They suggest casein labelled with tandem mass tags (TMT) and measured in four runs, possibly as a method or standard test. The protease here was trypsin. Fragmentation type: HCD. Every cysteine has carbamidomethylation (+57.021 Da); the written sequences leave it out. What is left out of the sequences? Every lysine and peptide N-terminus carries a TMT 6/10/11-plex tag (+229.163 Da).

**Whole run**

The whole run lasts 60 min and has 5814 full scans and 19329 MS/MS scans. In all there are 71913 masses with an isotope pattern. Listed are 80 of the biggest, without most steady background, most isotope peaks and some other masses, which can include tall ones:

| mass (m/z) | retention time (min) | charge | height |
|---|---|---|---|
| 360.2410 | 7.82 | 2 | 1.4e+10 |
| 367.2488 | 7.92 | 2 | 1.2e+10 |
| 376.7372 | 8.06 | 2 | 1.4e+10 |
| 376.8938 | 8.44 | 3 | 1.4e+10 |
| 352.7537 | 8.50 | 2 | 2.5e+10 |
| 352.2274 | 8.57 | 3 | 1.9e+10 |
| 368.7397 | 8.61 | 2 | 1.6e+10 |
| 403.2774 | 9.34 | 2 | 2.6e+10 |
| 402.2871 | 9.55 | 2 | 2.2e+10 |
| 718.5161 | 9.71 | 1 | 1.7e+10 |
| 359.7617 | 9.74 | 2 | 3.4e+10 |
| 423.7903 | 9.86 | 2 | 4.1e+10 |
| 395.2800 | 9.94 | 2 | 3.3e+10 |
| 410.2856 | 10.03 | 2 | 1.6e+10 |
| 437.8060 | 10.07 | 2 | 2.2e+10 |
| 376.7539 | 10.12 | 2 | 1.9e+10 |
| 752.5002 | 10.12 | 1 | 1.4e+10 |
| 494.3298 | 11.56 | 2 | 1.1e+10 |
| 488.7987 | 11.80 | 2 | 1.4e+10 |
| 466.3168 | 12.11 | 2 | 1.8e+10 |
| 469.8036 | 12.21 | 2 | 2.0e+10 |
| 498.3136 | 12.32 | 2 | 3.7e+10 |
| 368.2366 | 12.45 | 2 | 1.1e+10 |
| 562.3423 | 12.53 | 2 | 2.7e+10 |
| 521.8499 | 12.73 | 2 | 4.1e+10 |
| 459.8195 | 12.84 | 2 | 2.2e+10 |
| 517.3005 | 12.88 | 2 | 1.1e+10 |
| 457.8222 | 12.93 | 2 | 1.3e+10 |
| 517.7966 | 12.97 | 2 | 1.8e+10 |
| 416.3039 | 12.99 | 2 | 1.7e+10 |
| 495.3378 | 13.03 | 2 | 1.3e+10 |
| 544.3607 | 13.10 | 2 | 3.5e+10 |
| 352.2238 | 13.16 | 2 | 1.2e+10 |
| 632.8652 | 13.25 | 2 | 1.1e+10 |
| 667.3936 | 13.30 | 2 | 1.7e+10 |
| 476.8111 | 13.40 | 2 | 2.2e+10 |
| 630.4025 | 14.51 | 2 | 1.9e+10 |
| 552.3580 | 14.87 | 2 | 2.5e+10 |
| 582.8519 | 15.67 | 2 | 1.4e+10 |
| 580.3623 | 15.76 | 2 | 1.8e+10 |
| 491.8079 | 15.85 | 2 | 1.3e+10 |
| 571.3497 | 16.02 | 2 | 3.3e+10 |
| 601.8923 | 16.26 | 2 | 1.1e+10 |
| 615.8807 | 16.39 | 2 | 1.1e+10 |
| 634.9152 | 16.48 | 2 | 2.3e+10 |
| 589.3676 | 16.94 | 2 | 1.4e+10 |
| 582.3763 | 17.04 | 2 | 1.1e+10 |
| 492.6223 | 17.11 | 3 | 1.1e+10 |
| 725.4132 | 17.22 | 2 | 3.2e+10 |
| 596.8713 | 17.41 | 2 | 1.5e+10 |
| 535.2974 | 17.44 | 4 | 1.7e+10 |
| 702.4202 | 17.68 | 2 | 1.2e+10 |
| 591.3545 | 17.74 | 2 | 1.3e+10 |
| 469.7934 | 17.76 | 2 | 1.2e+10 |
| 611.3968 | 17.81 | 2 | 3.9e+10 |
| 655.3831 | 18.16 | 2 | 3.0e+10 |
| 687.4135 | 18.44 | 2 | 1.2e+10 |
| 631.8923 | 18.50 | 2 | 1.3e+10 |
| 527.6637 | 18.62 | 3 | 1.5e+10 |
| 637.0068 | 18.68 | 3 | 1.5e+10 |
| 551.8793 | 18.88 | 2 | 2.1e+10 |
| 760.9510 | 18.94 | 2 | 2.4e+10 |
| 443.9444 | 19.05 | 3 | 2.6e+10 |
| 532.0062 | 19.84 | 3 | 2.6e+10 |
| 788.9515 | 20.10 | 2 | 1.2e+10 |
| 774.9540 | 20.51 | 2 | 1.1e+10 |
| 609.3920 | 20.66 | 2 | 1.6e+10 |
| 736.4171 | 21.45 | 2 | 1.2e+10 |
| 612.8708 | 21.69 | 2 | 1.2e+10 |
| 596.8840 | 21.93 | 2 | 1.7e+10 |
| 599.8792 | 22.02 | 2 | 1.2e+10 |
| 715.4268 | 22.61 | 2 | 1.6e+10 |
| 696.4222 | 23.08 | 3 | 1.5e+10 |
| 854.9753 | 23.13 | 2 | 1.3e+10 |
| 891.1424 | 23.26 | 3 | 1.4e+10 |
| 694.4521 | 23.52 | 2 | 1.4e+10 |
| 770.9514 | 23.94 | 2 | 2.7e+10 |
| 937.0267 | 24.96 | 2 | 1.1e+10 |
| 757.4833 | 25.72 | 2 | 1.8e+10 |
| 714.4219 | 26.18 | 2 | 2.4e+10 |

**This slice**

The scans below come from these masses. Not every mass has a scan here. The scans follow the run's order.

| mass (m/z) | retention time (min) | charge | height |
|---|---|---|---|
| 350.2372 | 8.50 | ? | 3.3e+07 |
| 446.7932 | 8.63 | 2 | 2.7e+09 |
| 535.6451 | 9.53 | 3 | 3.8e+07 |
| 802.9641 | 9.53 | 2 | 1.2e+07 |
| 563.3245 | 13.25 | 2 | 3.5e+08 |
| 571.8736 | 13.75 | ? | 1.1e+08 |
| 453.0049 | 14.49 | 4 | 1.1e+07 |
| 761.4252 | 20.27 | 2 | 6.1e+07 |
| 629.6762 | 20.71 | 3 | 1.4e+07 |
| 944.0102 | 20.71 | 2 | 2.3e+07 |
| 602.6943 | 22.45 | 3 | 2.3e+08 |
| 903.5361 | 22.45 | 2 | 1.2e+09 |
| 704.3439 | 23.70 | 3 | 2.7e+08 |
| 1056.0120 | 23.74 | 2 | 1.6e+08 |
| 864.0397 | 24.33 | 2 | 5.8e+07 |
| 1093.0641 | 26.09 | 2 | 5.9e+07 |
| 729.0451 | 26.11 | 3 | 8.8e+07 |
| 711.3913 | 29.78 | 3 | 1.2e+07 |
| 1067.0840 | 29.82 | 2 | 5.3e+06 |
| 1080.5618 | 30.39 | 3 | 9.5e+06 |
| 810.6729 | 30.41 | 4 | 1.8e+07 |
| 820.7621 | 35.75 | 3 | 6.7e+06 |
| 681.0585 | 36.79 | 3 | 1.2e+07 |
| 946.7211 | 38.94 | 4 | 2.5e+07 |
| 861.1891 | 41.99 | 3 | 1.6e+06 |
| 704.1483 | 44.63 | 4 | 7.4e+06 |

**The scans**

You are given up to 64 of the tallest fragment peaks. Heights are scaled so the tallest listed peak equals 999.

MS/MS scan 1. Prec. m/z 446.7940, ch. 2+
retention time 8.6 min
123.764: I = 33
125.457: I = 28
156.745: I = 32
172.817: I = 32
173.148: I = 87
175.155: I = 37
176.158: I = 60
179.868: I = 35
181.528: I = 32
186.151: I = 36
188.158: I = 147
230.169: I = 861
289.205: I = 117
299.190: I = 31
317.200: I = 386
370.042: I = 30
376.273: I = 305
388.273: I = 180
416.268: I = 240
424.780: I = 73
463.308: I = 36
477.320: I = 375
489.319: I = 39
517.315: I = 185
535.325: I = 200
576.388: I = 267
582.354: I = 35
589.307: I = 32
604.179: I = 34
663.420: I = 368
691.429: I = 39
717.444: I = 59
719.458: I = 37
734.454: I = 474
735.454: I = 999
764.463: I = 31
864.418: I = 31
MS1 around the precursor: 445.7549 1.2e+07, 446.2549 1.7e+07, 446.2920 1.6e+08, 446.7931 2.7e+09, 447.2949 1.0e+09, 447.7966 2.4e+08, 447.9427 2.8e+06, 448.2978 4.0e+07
Candidate: unassigned

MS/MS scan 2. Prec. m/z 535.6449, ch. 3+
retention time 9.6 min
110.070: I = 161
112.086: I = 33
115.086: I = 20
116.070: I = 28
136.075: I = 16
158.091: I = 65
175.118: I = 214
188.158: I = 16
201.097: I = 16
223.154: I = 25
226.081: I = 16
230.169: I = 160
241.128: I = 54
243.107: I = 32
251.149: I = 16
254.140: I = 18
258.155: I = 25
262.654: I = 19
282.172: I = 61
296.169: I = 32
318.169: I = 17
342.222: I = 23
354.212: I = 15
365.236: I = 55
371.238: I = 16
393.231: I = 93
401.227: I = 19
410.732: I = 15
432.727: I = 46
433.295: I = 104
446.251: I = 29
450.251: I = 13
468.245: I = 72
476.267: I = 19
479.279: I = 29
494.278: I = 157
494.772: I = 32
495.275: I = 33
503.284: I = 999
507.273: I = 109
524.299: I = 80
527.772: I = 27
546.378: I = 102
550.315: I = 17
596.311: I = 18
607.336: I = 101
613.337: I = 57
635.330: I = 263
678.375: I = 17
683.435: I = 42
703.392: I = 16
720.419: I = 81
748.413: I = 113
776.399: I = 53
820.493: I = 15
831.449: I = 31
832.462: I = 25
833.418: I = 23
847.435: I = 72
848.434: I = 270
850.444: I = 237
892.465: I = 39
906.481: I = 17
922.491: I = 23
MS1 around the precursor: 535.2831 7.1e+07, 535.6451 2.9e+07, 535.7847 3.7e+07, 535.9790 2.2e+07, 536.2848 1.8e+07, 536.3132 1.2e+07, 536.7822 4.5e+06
Candidate: YTPPPHHLGK
Match probability: 95%
Identified fragments:
110.070	immonium H
230.169	whole tag
494.278	b2+
433.295	y2+
546.378	y3+
393.231	b1+
365.236	a1+
683.435	y4+
342.222	y4++
922.491	b6+
476.267	b2-H2O+
136.075	immonium Y
820.493	y5+

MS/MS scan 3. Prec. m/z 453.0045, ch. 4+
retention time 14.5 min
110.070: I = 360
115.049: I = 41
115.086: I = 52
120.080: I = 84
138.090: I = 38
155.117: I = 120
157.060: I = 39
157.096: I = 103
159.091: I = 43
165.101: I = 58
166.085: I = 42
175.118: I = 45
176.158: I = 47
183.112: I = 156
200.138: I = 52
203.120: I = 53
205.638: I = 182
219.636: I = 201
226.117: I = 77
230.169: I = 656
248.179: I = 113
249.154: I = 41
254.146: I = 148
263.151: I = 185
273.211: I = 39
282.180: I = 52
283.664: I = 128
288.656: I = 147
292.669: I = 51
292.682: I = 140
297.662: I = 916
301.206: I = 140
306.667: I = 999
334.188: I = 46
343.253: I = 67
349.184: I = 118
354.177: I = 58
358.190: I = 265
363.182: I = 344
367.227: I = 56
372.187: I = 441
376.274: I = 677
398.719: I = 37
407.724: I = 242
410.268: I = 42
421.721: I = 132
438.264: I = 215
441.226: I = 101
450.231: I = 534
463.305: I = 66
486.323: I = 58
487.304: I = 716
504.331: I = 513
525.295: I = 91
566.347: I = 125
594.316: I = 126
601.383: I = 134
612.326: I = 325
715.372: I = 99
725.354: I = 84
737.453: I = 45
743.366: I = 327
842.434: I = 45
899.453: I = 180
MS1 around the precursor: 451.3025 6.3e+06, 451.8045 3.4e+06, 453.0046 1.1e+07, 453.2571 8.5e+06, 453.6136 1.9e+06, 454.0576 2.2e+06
Candidate: unassigned

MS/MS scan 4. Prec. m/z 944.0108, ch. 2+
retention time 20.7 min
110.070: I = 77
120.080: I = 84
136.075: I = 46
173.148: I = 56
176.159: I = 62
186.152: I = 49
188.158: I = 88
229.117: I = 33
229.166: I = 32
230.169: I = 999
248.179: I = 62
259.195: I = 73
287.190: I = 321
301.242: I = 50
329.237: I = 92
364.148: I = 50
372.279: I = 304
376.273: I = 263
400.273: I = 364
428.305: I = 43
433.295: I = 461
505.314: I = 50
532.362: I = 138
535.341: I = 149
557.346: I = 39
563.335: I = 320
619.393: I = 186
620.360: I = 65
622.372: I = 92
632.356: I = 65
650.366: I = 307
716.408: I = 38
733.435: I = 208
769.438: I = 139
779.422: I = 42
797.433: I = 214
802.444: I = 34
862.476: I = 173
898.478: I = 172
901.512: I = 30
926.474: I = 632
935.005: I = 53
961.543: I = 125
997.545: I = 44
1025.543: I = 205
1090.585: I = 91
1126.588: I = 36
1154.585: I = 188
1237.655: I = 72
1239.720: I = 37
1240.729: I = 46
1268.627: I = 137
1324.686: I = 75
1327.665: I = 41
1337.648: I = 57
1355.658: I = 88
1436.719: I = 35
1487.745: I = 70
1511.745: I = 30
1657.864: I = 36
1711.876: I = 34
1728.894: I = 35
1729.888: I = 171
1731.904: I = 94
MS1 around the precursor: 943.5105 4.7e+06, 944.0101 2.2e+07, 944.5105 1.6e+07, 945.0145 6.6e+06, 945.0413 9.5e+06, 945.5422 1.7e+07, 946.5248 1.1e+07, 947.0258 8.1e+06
Candidate: GLYSFEVENSVGK
Match probability: 99%
Identified fragments:
230.169	whole tag
926.474	b6+
433.295	y2+
400.273	b2+
287.190	b1+
563.335	b3+
650.366	b4+
372.279	a2+
376.273	y1+
797.433	b5+
733.435	y5+
1025.543	b7+
1154.585	b8+
619.393	y4+
862.476	y6+
898.478	a6+
535.341	a3+
769.438	a5+
532.362	y3+
1268.627	b9+
961.543	y7+
622.372	a4+
1090.585	y8+
1355.658	b10+
120.080	immonium F
1324.686	y10+
259.195	a1+
1237.655	y9+
1487.745	y11+
632.356	b4-H2O+
1337.648	b10-H2O+
935.005	parent-H2O++
364.148	int SFE
136.075	immonium Y
997.545	a7+
779.422	b5-H2O+
1327.665	a10+
716.408	y5-NH3+
1126.588	a8+
1436.719	b11-H2O+
229.117	int EV
1511.745	b12+

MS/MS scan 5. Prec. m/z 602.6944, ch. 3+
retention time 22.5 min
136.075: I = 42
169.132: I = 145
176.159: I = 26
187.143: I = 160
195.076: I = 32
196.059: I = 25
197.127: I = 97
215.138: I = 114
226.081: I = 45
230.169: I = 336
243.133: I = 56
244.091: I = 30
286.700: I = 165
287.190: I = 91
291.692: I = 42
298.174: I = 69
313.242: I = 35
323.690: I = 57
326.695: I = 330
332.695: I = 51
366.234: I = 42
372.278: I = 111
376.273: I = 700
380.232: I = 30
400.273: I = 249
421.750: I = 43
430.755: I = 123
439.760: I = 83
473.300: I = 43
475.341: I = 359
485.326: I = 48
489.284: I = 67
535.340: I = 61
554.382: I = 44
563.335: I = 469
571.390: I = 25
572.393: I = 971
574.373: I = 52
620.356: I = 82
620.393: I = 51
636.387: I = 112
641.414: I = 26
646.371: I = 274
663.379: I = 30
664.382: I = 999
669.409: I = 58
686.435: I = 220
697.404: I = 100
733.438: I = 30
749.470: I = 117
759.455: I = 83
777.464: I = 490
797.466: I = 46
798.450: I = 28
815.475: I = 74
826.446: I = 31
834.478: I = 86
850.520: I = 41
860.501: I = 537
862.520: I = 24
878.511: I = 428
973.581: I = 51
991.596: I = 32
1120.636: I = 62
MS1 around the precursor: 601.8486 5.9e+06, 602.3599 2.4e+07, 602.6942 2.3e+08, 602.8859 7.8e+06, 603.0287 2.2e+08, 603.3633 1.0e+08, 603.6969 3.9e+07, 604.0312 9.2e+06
Candidate: GIYTLTLENPVK
Match probability: 99%
Identified fragments:
664.382	b4+
572.393	y3+
376.273	y1+
860.501	b6-H2O+
777.464	b5+
563.335	b3+
878.511	b6+
475.341	y2+
230.169	whole tag
646.371	b4-H2O+
400.273	b2+
686.435	y4+
286.700	y3++
187.143	int TL-CO
169.132	int PV-CO
749.470	a5+
215.138	int TL
636.387	a4+
372.278	a2+
197.127	int PV
287.190	b1+
759.455	b5-H2O+
815.475	y5+
1120.636	b8+
535.340	a3+
669.409	y4-NH3+
243.133	int LE
973.581	b7-H2O+
797.466	y5-H2O+
226.081	int EN-H2O
554.382	y3-H2O+
136.075	immonium Y
850.520	a6+
991.596	b7+
244.091	int EN
798.450	y5-NH3+

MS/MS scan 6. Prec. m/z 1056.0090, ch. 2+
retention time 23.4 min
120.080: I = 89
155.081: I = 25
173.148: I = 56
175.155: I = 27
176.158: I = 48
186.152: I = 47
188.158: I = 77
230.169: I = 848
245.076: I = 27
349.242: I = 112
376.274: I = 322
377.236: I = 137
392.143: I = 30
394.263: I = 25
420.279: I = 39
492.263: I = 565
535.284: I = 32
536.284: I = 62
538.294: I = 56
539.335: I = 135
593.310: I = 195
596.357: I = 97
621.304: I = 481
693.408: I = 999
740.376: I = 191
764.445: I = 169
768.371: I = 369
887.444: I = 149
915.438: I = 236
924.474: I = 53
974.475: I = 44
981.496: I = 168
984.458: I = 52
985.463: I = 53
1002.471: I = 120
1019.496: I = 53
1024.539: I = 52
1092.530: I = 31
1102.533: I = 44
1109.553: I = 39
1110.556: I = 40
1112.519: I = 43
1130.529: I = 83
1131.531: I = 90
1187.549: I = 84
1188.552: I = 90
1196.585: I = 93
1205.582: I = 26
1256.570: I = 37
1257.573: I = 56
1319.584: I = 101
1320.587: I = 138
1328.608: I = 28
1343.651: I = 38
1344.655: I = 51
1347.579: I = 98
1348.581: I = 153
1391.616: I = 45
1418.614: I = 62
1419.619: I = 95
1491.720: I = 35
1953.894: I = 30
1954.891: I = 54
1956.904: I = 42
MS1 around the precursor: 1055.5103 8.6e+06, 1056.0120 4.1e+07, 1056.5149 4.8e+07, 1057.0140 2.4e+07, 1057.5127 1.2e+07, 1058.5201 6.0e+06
Candidate: FDEFFSQGCAPGYK
Match probability: 99%
Identified fragments:
693.408	y4+
230.169	whole tag
492.263	b2+
621.304	b3+
768.371	b4+
376.274	y1+
915.438	b5+
593.310	a3+
740.376	a4+
764.445	y5+
981.496	y7+
1348.581	b9+ iso1
887.444	a5+
1320.587	a9+ iso1
377.236	b1+
539.335	y2+
1002.471	b6+
349.242	a1+
1319.584	a9+
1347.579	b9+
596.357	y3+
1419.619	b10+ iso1
1196.585	y9+
1188.552	b8+ iso1
1131.531	b7+ iso1
120.080	immonium F
1187.549	b8+
1130.529	b7+
1418.614	b10+
924.474	y6+
985.463	b6-H2O+ iso1
984.458	b6-H2O+
1344.655	y10+ iso1
974.475	a6+
1102.533	a7+
1112.519	b7-H2O+
1110.556	y8+ iso1
1109.553	y8+
1343.651	y10+
1092.530	y8-NH3+
392.143	int DEF
245.076	int DE
155.081	int PG

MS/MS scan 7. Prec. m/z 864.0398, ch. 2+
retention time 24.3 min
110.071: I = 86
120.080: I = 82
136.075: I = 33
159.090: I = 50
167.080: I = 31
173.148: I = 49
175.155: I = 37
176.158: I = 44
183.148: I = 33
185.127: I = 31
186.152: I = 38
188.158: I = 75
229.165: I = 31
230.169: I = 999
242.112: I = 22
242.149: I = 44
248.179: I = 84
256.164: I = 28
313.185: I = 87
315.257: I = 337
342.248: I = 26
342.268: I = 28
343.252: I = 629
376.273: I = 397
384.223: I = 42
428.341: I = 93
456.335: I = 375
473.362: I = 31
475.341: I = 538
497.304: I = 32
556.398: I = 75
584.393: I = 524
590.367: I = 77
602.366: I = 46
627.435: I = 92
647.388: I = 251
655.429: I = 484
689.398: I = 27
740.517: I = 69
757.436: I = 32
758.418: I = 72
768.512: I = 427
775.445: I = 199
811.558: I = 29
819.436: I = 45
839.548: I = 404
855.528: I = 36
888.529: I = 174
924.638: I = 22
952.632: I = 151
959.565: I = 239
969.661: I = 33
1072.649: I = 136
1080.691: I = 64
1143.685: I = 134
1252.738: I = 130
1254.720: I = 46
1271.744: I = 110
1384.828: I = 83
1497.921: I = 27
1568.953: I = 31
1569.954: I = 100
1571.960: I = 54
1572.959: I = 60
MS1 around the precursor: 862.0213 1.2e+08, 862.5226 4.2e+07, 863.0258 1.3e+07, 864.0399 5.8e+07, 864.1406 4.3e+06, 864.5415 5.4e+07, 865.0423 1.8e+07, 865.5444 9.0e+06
Candidate: LIQALALQGDVK
Match probability: 99%
Identified fragments:
230.169	whole tag
343.252	b1+
475.341	y2+
584.393	b3+
655.429	b4+
768.512	b5+
839.548	b6+
376.273	y1+
456.335	b2+
315.257	a1+
647.388	y4+
959.565	y7+
775.445	y5+
888.529	y6+
952.632	b7+
1072.649	y8+
1143.685	y9+
1252.738	b10+
1271.744	y10+
428.341	a2+
627.435	a4+
313.185	int IQA
1384.828	y11+
590.367	y3+
556.398	a3+
758.418	y5-NH3+
740.517	a5+
1080.691	b8+
1254.720	y10-NH3+
242.149	int IQ
384.223	int QALA
855.528	parent-NH3++
757.436	y5-H2O+
185.127	int AL
811.558	a6+
256.164	int ALA
924.638	a7+

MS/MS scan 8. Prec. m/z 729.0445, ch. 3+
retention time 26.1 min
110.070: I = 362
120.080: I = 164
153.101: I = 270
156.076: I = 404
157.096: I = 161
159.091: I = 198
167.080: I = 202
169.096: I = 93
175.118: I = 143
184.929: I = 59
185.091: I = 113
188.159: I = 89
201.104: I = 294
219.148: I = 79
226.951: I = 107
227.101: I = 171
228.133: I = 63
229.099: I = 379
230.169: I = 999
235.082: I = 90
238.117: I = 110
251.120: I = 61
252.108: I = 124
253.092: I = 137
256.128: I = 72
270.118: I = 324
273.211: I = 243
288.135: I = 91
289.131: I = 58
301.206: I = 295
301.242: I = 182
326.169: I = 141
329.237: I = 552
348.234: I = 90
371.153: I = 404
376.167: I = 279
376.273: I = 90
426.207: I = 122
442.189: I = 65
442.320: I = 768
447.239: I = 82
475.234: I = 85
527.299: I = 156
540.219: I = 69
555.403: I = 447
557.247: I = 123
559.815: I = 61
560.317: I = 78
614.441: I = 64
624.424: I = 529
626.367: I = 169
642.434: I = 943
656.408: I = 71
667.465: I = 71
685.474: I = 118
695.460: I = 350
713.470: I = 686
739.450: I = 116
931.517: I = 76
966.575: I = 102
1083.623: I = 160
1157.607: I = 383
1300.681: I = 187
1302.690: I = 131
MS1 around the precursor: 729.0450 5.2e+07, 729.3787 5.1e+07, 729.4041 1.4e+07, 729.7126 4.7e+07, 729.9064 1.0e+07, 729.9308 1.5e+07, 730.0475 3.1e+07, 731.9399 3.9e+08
Candidate: VIISAPSADAPMFVMGVNH
Match probability: 99%
Identified fragments:
230.169	whole tag
642.434	b4+
442.320	b2+
713.470	b5+
329.237	b1+
624.424	b4-H2O+
555.403	b3+
156.076	y1+
371.153	int PSAD
229.099	int PM
110.070	immonium H
695.460	b5-H2O+
270.118	y2+
201.104	int PM-CO
376.167	int PMF
167.080	int PS-H2O
301.242	a1+
120.080	immonium F
157.096	int GV
1083.623	b9+
253.092	y2-NH3+
252.108	y2-H2O+
557.247	y5+
426.207	y4+
685.474	a5+
185.091	int PS
238.117	int SAP-H2O
169.096	int AP
288.135	int VMG
475.234	int PMFV
256.128	int SAP
540.219	y5-NH3+
442.189	int PSADA
614.441	a4+

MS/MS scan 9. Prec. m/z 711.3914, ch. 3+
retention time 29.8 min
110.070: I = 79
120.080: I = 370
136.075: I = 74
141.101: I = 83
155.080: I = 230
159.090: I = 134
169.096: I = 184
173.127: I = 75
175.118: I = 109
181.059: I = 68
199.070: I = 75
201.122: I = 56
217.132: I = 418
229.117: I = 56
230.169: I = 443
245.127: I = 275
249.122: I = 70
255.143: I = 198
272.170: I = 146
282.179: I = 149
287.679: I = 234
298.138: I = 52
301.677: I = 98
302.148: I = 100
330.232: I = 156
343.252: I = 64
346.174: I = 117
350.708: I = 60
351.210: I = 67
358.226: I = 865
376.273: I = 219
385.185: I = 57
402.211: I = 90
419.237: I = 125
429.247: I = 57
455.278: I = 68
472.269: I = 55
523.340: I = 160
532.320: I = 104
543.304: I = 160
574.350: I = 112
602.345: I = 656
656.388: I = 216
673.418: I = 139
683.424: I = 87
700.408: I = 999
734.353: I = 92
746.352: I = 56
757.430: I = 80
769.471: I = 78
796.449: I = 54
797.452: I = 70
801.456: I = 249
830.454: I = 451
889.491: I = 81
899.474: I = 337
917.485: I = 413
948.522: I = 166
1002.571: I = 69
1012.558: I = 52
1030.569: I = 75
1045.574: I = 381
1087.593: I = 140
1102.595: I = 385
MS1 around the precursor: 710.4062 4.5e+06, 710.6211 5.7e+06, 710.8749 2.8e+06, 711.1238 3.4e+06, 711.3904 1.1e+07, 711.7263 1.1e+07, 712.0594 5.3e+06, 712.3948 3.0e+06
Candidate: QPFVESLGPFTPAIFPR
Match probability: 99%
Identified fragments:
700.408	y6+
358.226	b1+
602.345	b3+
830.454	b5+
230.169	whole tag
217.132	int PF-CO
917.485	b6+
1102.595	y10+
1045.574	y9+
120.080	immonium F
899.474	b6-H2O+
245.127	int PF
801.456	y7+
155.080	int GP
255.143	y2-NH3+
169.096	int PA
948.522	y8+
330.232	a1+
282.179	int PAI
272.170	y2+
1087.593	b8+
419.237	y3+
346.174	int PFT
574.350	a3+
175.118	y1+
532.320	y4+
302.148	int GPF
402.211	y3-NH3+
141.101	int PA-CO
889.491	a6+
173.127	int SL-CO
1030.569	b7+
249.122	int FT
1002.571	a7+
455.278	b2+
350.708	y6++
429.247	int PAIF
229.117	int VE
201.122	int SL
1012.558	b7-H2O+

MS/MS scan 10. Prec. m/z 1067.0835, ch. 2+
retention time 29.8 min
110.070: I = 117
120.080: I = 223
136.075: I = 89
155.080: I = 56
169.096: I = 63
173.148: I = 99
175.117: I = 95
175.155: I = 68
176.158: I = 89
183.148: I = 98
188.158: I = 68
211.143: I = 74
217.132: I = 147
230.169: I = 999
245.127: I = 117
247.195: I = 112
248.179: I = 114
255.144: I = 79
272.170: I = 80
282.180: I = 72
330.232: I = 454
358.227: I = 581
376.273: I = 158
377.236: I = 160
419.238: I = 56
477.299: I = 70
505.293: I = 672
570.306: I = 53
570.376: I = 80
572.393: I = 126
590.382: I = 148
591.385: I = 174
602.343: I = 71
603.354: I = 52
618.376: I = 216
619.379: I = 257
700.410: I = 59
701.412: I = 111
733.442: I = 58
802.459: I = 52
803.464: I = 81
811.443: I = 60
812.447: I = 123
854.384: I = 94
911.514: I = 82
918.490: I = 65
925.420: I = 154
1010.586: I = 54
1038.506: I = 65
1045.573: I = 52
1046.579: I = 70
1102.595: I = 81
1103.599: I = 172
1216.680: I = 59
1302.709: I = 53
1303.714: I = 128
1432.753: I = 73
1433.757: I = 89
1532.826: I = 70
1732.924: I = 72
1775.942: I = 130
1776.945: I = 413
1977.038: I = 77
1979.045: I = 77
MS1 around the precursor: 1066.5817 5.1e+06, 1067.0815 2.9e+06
Candidate: QPFVESLGPFTPAIFPR via the M+1 peak
Match probability: 95%
Identified fragments:
230.169	whole tag
358.227	b1+
330.232	a1+
120.080	immonium F
1103.599	y10+ iso1
1303.714	y12+ iso1
812.447	b5-H2O+
701.412	b4+
175.117	y1+
1433.757	b11+ iso1
1102.595	y10+
272.170	y2+
255.144	y2-NH3+
1432.753	b11+
282.180	int PAI
602.343	b3+
1046.579	y9+ iso1
700.410	y6+
419.238	y3+
1302.709	y12+
603.354	y5+
1045.573	y9+

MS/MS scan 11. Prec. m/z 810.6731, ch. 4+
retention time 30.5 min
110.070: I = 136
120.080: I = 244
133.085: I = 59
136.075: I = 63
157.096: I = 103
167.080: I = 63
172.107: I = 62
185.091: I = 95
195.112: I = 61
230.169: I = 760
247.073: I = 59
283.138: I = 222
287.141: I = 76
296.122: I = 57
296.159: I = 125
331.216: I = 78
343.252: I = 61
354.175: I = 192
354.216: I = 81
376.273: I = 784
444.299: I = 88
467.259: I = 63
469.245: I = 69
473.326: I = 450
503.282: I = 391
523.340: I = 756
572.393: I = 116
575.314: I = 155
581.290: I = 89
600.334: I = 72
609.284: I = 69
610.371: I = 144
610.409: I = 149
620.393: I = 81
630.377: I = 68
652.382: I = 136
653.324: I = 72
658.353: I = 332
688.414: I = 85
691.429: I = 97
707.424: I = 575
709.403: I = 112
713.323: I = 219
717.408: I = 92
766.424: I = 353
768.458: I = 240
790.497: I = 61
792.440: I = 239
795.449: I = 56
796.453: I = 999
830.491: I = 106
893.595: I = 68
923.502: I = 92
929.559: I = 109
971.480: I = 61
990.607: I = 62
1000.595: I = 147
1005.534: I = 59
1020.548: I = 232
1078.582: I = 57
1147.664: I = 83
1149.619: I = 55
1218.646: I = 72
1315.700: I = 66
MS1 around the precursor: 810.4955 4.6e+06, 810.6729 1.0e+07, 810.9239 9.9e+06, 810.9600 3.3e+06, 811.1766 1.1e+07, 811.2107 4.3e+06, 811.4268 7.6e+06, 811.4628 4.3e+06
Candidate: LCPPVPGQALMDMVVSPPTPSEPSFK
Match probability: 99%
Identified fragments:
796.453	b5+
376.273	y1+
230.169	whole tag
523.340	y2+
707.424	y4+
503.282	b2+
658.353	y10++
120.080	immonium F
768.458	a5+
1020.548	y7+
283.138	int PGQ
354.175	int PGQA
610.371	y3+
296.159	int PPT
157.096	int SP-CO
185.091	int SP
923.502	y6+
354.216	y4++
600.334	b3+
1218.646	y9+
609.284	int PPTPSE
1315.700	y10+
167.080	int SP-H2O
467.259	int PGQAL
343.252	b1+
195.112	int PP
247.073	int MD
1078.582	b8+
1149.619	b9+

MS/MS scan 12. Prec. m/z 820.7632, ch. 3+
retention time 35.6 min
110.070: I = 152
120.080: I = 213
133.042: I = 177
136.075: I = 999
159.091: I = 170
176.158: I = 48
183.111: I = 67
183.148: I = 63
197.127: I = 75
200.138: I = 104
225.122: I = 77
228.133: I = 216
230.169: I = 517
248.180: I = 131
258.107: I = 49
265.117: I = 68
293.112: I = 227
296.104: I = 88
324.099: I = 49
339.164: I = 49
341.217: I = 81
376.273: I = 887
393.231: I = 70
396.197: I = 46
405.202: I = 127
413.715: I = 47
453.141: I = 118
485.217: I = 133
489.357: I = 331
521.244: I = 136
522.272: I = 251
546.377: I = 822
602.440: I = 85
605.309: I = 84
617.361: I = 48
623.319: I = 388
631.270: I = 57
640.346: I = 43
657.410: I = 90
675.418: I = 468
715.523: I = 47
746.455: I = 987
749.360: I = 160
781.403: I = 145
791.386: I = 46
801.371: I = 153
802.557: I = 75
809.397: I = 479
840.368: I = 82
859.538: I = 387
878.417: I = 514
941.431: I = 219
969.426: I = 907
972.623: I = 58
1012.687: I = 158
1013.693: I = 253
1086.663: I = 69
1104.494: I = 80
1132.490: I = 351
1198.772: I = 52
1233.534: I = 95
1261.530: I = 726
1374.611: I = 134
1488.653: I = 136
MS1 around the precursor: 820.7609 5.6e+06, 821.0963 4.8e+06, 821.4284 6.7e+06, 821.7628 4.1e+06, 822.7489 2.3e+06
Candidate: YETWCYELNLIAEGLK
Match probability: 99%
Identified fragments:
136.075	immonium Y
746.455	y5+
969.426	b5+
376.273	y1+
546.377	y3+
1261.530	b7+
230.169	whole tag
809.397	b4+
675.418	y4+
623.319	b3+
859.538	y6+
1132.490	b6+
489.357	y2+
522.272	b2+
293.112	int YE
941.431	a5+
228.133	int LN
133.042	immonium C(cam)
159.091	immonium W
781.403	a4+
1488.653	b9+
1374.611	b8+
453.141	int CYE
200.138	int LN-CO
1233.534	a7+
657.410	y4-H2O+
296.104	int CY-CO
605.309	b3-H2O+
341.217	int LNL
1104.494	a6+
393.231	b1+
1086.663	y8+
265.117	int YE-CO
972.623	y7+
258.107	int AEG
324.099	int CY
791.386	b4-H2O+

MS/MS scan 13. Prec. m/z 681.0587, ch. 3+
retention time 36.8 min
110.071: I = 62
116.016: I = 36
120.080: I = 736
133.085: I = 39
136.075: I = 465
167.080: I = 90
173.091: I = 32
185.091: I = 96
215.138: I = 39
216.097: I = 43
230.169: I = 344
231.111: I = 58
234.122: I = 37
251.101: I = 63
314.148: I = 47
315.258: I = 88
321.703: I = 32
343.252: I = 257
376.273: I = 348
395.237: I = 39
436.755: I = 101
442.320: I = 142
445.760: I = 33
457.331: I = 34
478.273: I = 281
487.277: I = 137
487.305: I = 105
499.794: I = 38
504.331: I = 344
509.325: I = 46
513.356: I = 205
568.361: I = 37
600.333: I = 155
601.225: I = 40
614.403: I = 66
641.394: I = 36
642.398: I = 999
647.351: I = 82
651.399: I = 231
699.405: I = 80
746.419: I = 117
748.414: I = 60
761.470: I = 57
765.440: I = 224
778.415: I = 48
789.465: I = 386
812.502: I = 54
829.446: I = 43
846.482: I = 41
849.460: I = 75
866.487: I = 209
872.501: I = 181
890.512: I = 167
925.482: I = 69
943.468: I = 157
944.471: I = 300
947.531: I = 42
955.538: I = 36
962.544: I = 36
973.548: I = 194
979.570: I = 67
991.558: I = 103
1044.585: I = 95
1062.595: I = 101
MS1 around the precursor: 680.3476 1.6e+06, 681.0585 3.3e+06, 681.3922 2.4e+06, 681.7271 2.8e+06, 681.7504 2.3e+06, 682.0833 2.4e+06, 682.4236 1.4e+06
Candidate: LVAEFTTALTNFQK
Match probability: 99%
Identified fragments:
642.398	b4+
120.080	immonium F
789.465	b5+
376.273	y1+
230.169	whole tag
504.331	y2+
343.252	b1+
651.399	y3+
765.440	y4+
866.487	y5+
513.356	b3+
973.548	b7-H2O+
872.501	b6-H2O+
890.512	b6+
442.320	b2+
487.305	y2-NH3+
991.558	b7+
1062.595	b8+
1044.585	b8-H2O+
315.258	a1+
849.460	y5-NH3+
979.570	y6+
614.403	a4+
748.414	y4-NH3+
761.470	a5+
216.097	int TN
215.138	int LT
962.544	y6-NH3+
173.091	int TA

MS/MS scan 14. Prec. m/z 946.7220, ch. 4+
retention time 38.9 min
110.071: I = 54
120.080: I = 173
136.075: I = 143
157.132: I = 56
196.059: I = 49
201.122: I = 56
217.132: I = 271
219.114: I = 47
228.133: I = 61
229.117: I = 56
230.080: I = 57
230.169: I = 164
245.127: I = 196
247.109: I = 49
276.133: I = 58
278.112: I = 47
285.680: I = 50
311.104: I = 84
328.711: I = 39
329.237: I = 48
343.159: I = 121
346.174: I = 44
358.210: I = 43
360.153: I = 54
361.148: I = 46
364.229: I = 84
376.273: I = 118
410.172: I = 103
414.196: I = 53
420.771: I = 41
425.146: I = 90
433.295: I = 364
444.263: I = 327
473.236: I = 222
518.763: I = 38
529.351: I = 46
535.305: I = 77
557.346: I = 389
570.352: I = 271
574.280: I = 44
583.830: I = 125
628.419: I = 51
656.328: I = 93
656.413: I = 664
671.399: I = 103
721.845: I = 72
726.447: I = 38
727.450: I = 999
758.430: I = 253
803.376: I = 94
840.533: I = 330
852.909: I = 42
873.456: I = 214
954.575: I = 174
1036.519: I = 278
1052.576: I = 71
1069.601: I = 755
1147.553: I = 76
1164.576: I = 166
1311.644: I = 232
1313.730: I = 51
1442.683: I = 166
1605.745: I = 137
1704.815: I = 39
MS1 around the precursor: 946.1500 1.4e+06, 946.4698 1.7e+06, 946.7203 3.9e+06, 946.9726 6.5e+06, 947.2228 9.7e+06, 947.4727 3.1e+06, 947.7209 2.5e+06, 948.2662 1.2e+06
Candidate: VDIVAINDPFIDLNYM(ox)VYMFQYDSTHGK via the M+1 peak
Match probability: 90%
Identified fragments:
727.450	b5+
1069.601	b8+
656.413	b4+
557.346	b3+
433.295	y2+
840.533	b6+
444.263	b2+
1036.519	y7+
570.352	y3+
217.132	int PF-CO
758.430	y5+
1311.644	y9+
473.236	int DPFI
873.456	y6+
245.127	int PF
954.575	b7+
120.080	immonium F
1164.576	y8+
1442.683	y10+
230.169	whole tag
136.075	immonium Y
1605.745	y11+
343.159	int IND
376.273	y1+
410.172	int YM(ox)V
671.399	y4+
803.376	y11++
656.328	y9++
425.146	int NYM(ox)
311.104	int YM(ox)
1147.553	y8-NH3+
721.845	y10++
1052.576	b8-NH3+
228.133	int IN
276.133	int FQ
201.122	int DI-CO
229.117	int DI
110.071	immonium H
360.153	int DPF
414.196	int AIND
1313.730	b10+
628.419	a4+
285.680	y3++
247.109	int M(ox)V
329.237	b1+
278.112	int NY
219.114	int M(ox)V-CO
529.351	a3+
346.174	y7+++
574.280	y8-NH3++
358.210	int PFI
852.909	y12++
1704.815	y12+
518.763	y7++

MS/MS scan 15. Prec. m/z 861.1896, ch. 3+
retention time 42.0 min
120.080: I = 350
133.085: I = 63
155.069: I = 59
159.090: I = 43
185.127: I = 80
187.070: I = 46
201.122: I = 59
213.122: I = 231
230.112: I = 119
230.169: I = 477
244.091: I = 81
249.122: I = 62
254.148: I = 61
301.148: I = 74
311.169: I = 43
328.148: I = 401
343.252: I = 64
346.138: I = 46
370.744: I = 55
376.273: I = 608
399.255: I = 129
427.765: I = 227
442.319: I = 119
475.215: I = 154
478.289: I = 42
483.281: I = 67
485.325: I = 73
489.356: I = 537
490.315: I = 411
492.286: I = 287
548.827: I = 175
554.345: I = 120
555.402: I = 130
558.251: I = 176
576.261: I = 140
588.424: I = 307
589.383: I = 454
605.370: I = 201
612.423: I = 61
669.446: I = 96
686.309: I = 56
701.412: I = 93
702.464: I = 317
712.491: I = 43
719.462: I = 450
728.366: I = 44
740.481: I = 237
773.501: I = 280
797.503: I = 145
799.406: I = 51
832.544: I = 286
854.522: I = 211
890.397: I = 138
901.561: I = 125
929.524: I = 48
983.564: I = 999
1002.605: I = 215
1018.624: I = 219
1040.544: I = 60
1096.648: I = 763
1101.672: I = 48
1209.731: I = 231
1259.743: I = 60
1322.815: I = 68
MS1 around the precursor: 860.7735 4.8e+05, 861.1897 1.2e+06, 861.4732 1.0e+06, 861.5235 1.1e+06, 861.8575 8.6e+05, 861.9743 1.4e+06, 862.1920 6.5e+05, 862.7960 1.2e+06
Candidate: LVIGGAGGELIISAVTQAIVNK
Match probability: 99%
Identified fragments:
983.564	b9+
1096.648	b10+
376.273	y1+
230.169	whole tag
589.383	y3+
490.315	y2+
702.464	y4+
773.501	y5+
740.481	b6+
1209.731	b11+
1002.605	y7+
854.522	b8+
797.503	b7+
555.402	b3+
901.561	y6+
230.112	int TQ
442.319	b2+
669.446	b5+
244.091	int GGE
185.127	int AI
301.148	int TQA
1322.815	b12+
343.252	b1+
612.423	b4+
1259.743	y10+
201.122	int IS
1101.672	y8+
187.070	int GE
712.491	a6+
Looks chimeric with: LAACFLDSM(ox)ATLGLAAYGYGIR (3+, m/z 860.44): b3+ 485.325, y6+ 728.366, y7+ 799.406, y10+ 1040.544

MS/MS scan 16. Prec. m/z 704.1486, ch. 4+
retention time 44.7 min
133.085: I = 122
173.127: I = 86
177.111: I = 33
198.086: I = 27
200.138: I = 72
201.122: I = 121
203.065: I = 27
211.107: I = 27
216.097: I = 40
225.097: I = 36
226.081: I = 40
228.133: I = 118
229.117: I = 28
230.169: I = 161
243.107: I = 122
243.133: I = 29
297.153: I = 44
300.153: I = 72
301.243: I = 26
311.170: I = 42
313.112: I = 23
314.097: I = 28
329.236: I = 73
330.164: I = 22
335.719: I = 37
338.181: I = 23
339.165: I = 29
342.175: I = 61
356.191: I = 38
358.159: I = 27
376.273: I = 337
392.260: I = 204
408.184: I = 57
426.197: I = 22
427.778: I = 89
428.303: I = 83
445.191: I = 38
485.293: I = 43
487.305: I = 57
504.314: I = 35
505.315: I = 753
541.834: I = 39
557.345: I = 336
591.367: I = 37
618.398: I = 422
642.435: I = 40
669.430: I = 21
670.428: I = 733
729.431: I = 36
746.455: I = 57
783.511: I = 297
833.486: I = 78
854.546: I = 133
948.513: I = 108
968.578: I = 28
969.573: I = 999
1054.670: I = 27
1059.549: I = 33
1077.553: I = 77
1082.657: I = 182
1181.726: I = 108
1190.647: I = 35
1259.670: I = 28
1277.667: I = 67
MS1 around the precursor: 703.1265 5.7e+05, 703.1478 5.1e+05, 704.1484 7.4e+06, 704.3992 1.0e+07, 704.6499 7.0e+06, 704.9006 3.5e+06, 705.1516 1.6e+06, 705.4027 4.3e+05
Candidate: VVELLADIVQNISLEDSQIEK
Match probability: 99%
Identified fragments:
969.573	b7+
505.315	y2+
670.428	b4+
618.398	y3+
376.273	y1+
557.345	b3+
783.511	b5+
1082.657	b8+
230.169	whole tag
854.546	b6+
243.107	int QN
201.122	int IS
228.133	int VQ
948.513	y6+
1181.726	b9+
173.127	int IS-CO
428.303	b2+
833.486	y5+
1077.553	y7+
329.236	b1+
200.138	int VQ-CO
300.153	int LAD
1277.667	y9+
342.175	int VQN
487.305	y2-H2O+
746.455	y4+
216.097	int SQ
642.435	a4+
445.191	int SLED
356.191	int QNI
729.431	y4-NH3+
1190.647	y8+
1059.549	y7-H2O+
243.133	int EL
229.117	int VE
198.086	int SQ-H2O
203.065	int DS
358.159	int LED
211.107	int VE-H2O
301.243	a1+
330.164	int SLE

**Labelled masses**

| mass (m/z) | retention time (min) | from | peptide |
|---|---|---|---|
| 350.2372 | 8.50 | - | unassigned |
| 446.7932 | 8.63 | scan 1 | unassigned |
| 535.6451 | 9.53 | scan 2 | YTPPPHHLGK |
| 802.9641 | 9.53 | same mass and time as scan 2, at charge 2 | YTPPPHHLGK |
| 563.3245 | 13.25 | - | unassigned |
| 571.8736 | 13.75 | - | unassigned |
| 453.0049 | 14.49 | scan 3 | unassigned |
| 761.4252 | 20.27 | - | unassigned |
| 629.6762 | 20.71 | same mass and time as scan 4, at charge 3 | GLYSFEVENSVGK |
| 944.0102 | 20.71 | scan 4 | GLYSFEVENSVGK |
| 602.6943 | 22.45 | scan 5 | GIYTLTLENPVK |
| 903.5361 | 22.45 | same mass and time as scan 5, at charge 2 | GIYTLTLENPVK |
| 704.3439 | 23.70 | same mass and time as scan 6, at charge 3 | FDEFFSQGCAPGYK |
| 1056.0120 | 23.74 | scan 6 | FDEFFSQGCAPGYK |
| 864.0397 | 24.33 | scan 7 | LIQALALQGDVK |
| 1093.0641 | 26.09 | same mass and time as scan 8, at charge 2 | VIISAPSADAPMFVMGVNH |
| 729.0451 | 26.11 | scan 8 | VIISAPSADAPMFVMGVNH |
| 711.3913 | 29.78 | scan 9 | QPFVESLGPFTPAIFPR |
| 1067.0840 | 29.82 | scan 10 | QPFVESLGPFTPAIFPR via the M+1 peak |
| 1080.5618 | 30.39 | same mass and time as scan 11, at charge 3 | LCPPVPGQALMDMVVSPPTPSEPSFK |
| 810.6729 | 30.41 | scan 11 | LCPPVPGQALMDMVVSPPTPSEPSFK |
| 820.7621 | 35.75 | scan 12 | YETWCYELNLIAEGLK |
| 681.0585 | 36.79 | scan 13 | LVAEFTTALTNFQK |
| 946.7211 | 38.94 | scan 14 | VDIVAINDPFIDLNYM(ox)VYMFQYDSTHGK via the M+1 peak |
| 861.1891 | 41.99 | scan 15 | LVIGGAGGELIISAVTQAIVNK |
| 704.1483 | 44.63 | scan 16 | VVELLADIVQNISLEDSQIEK |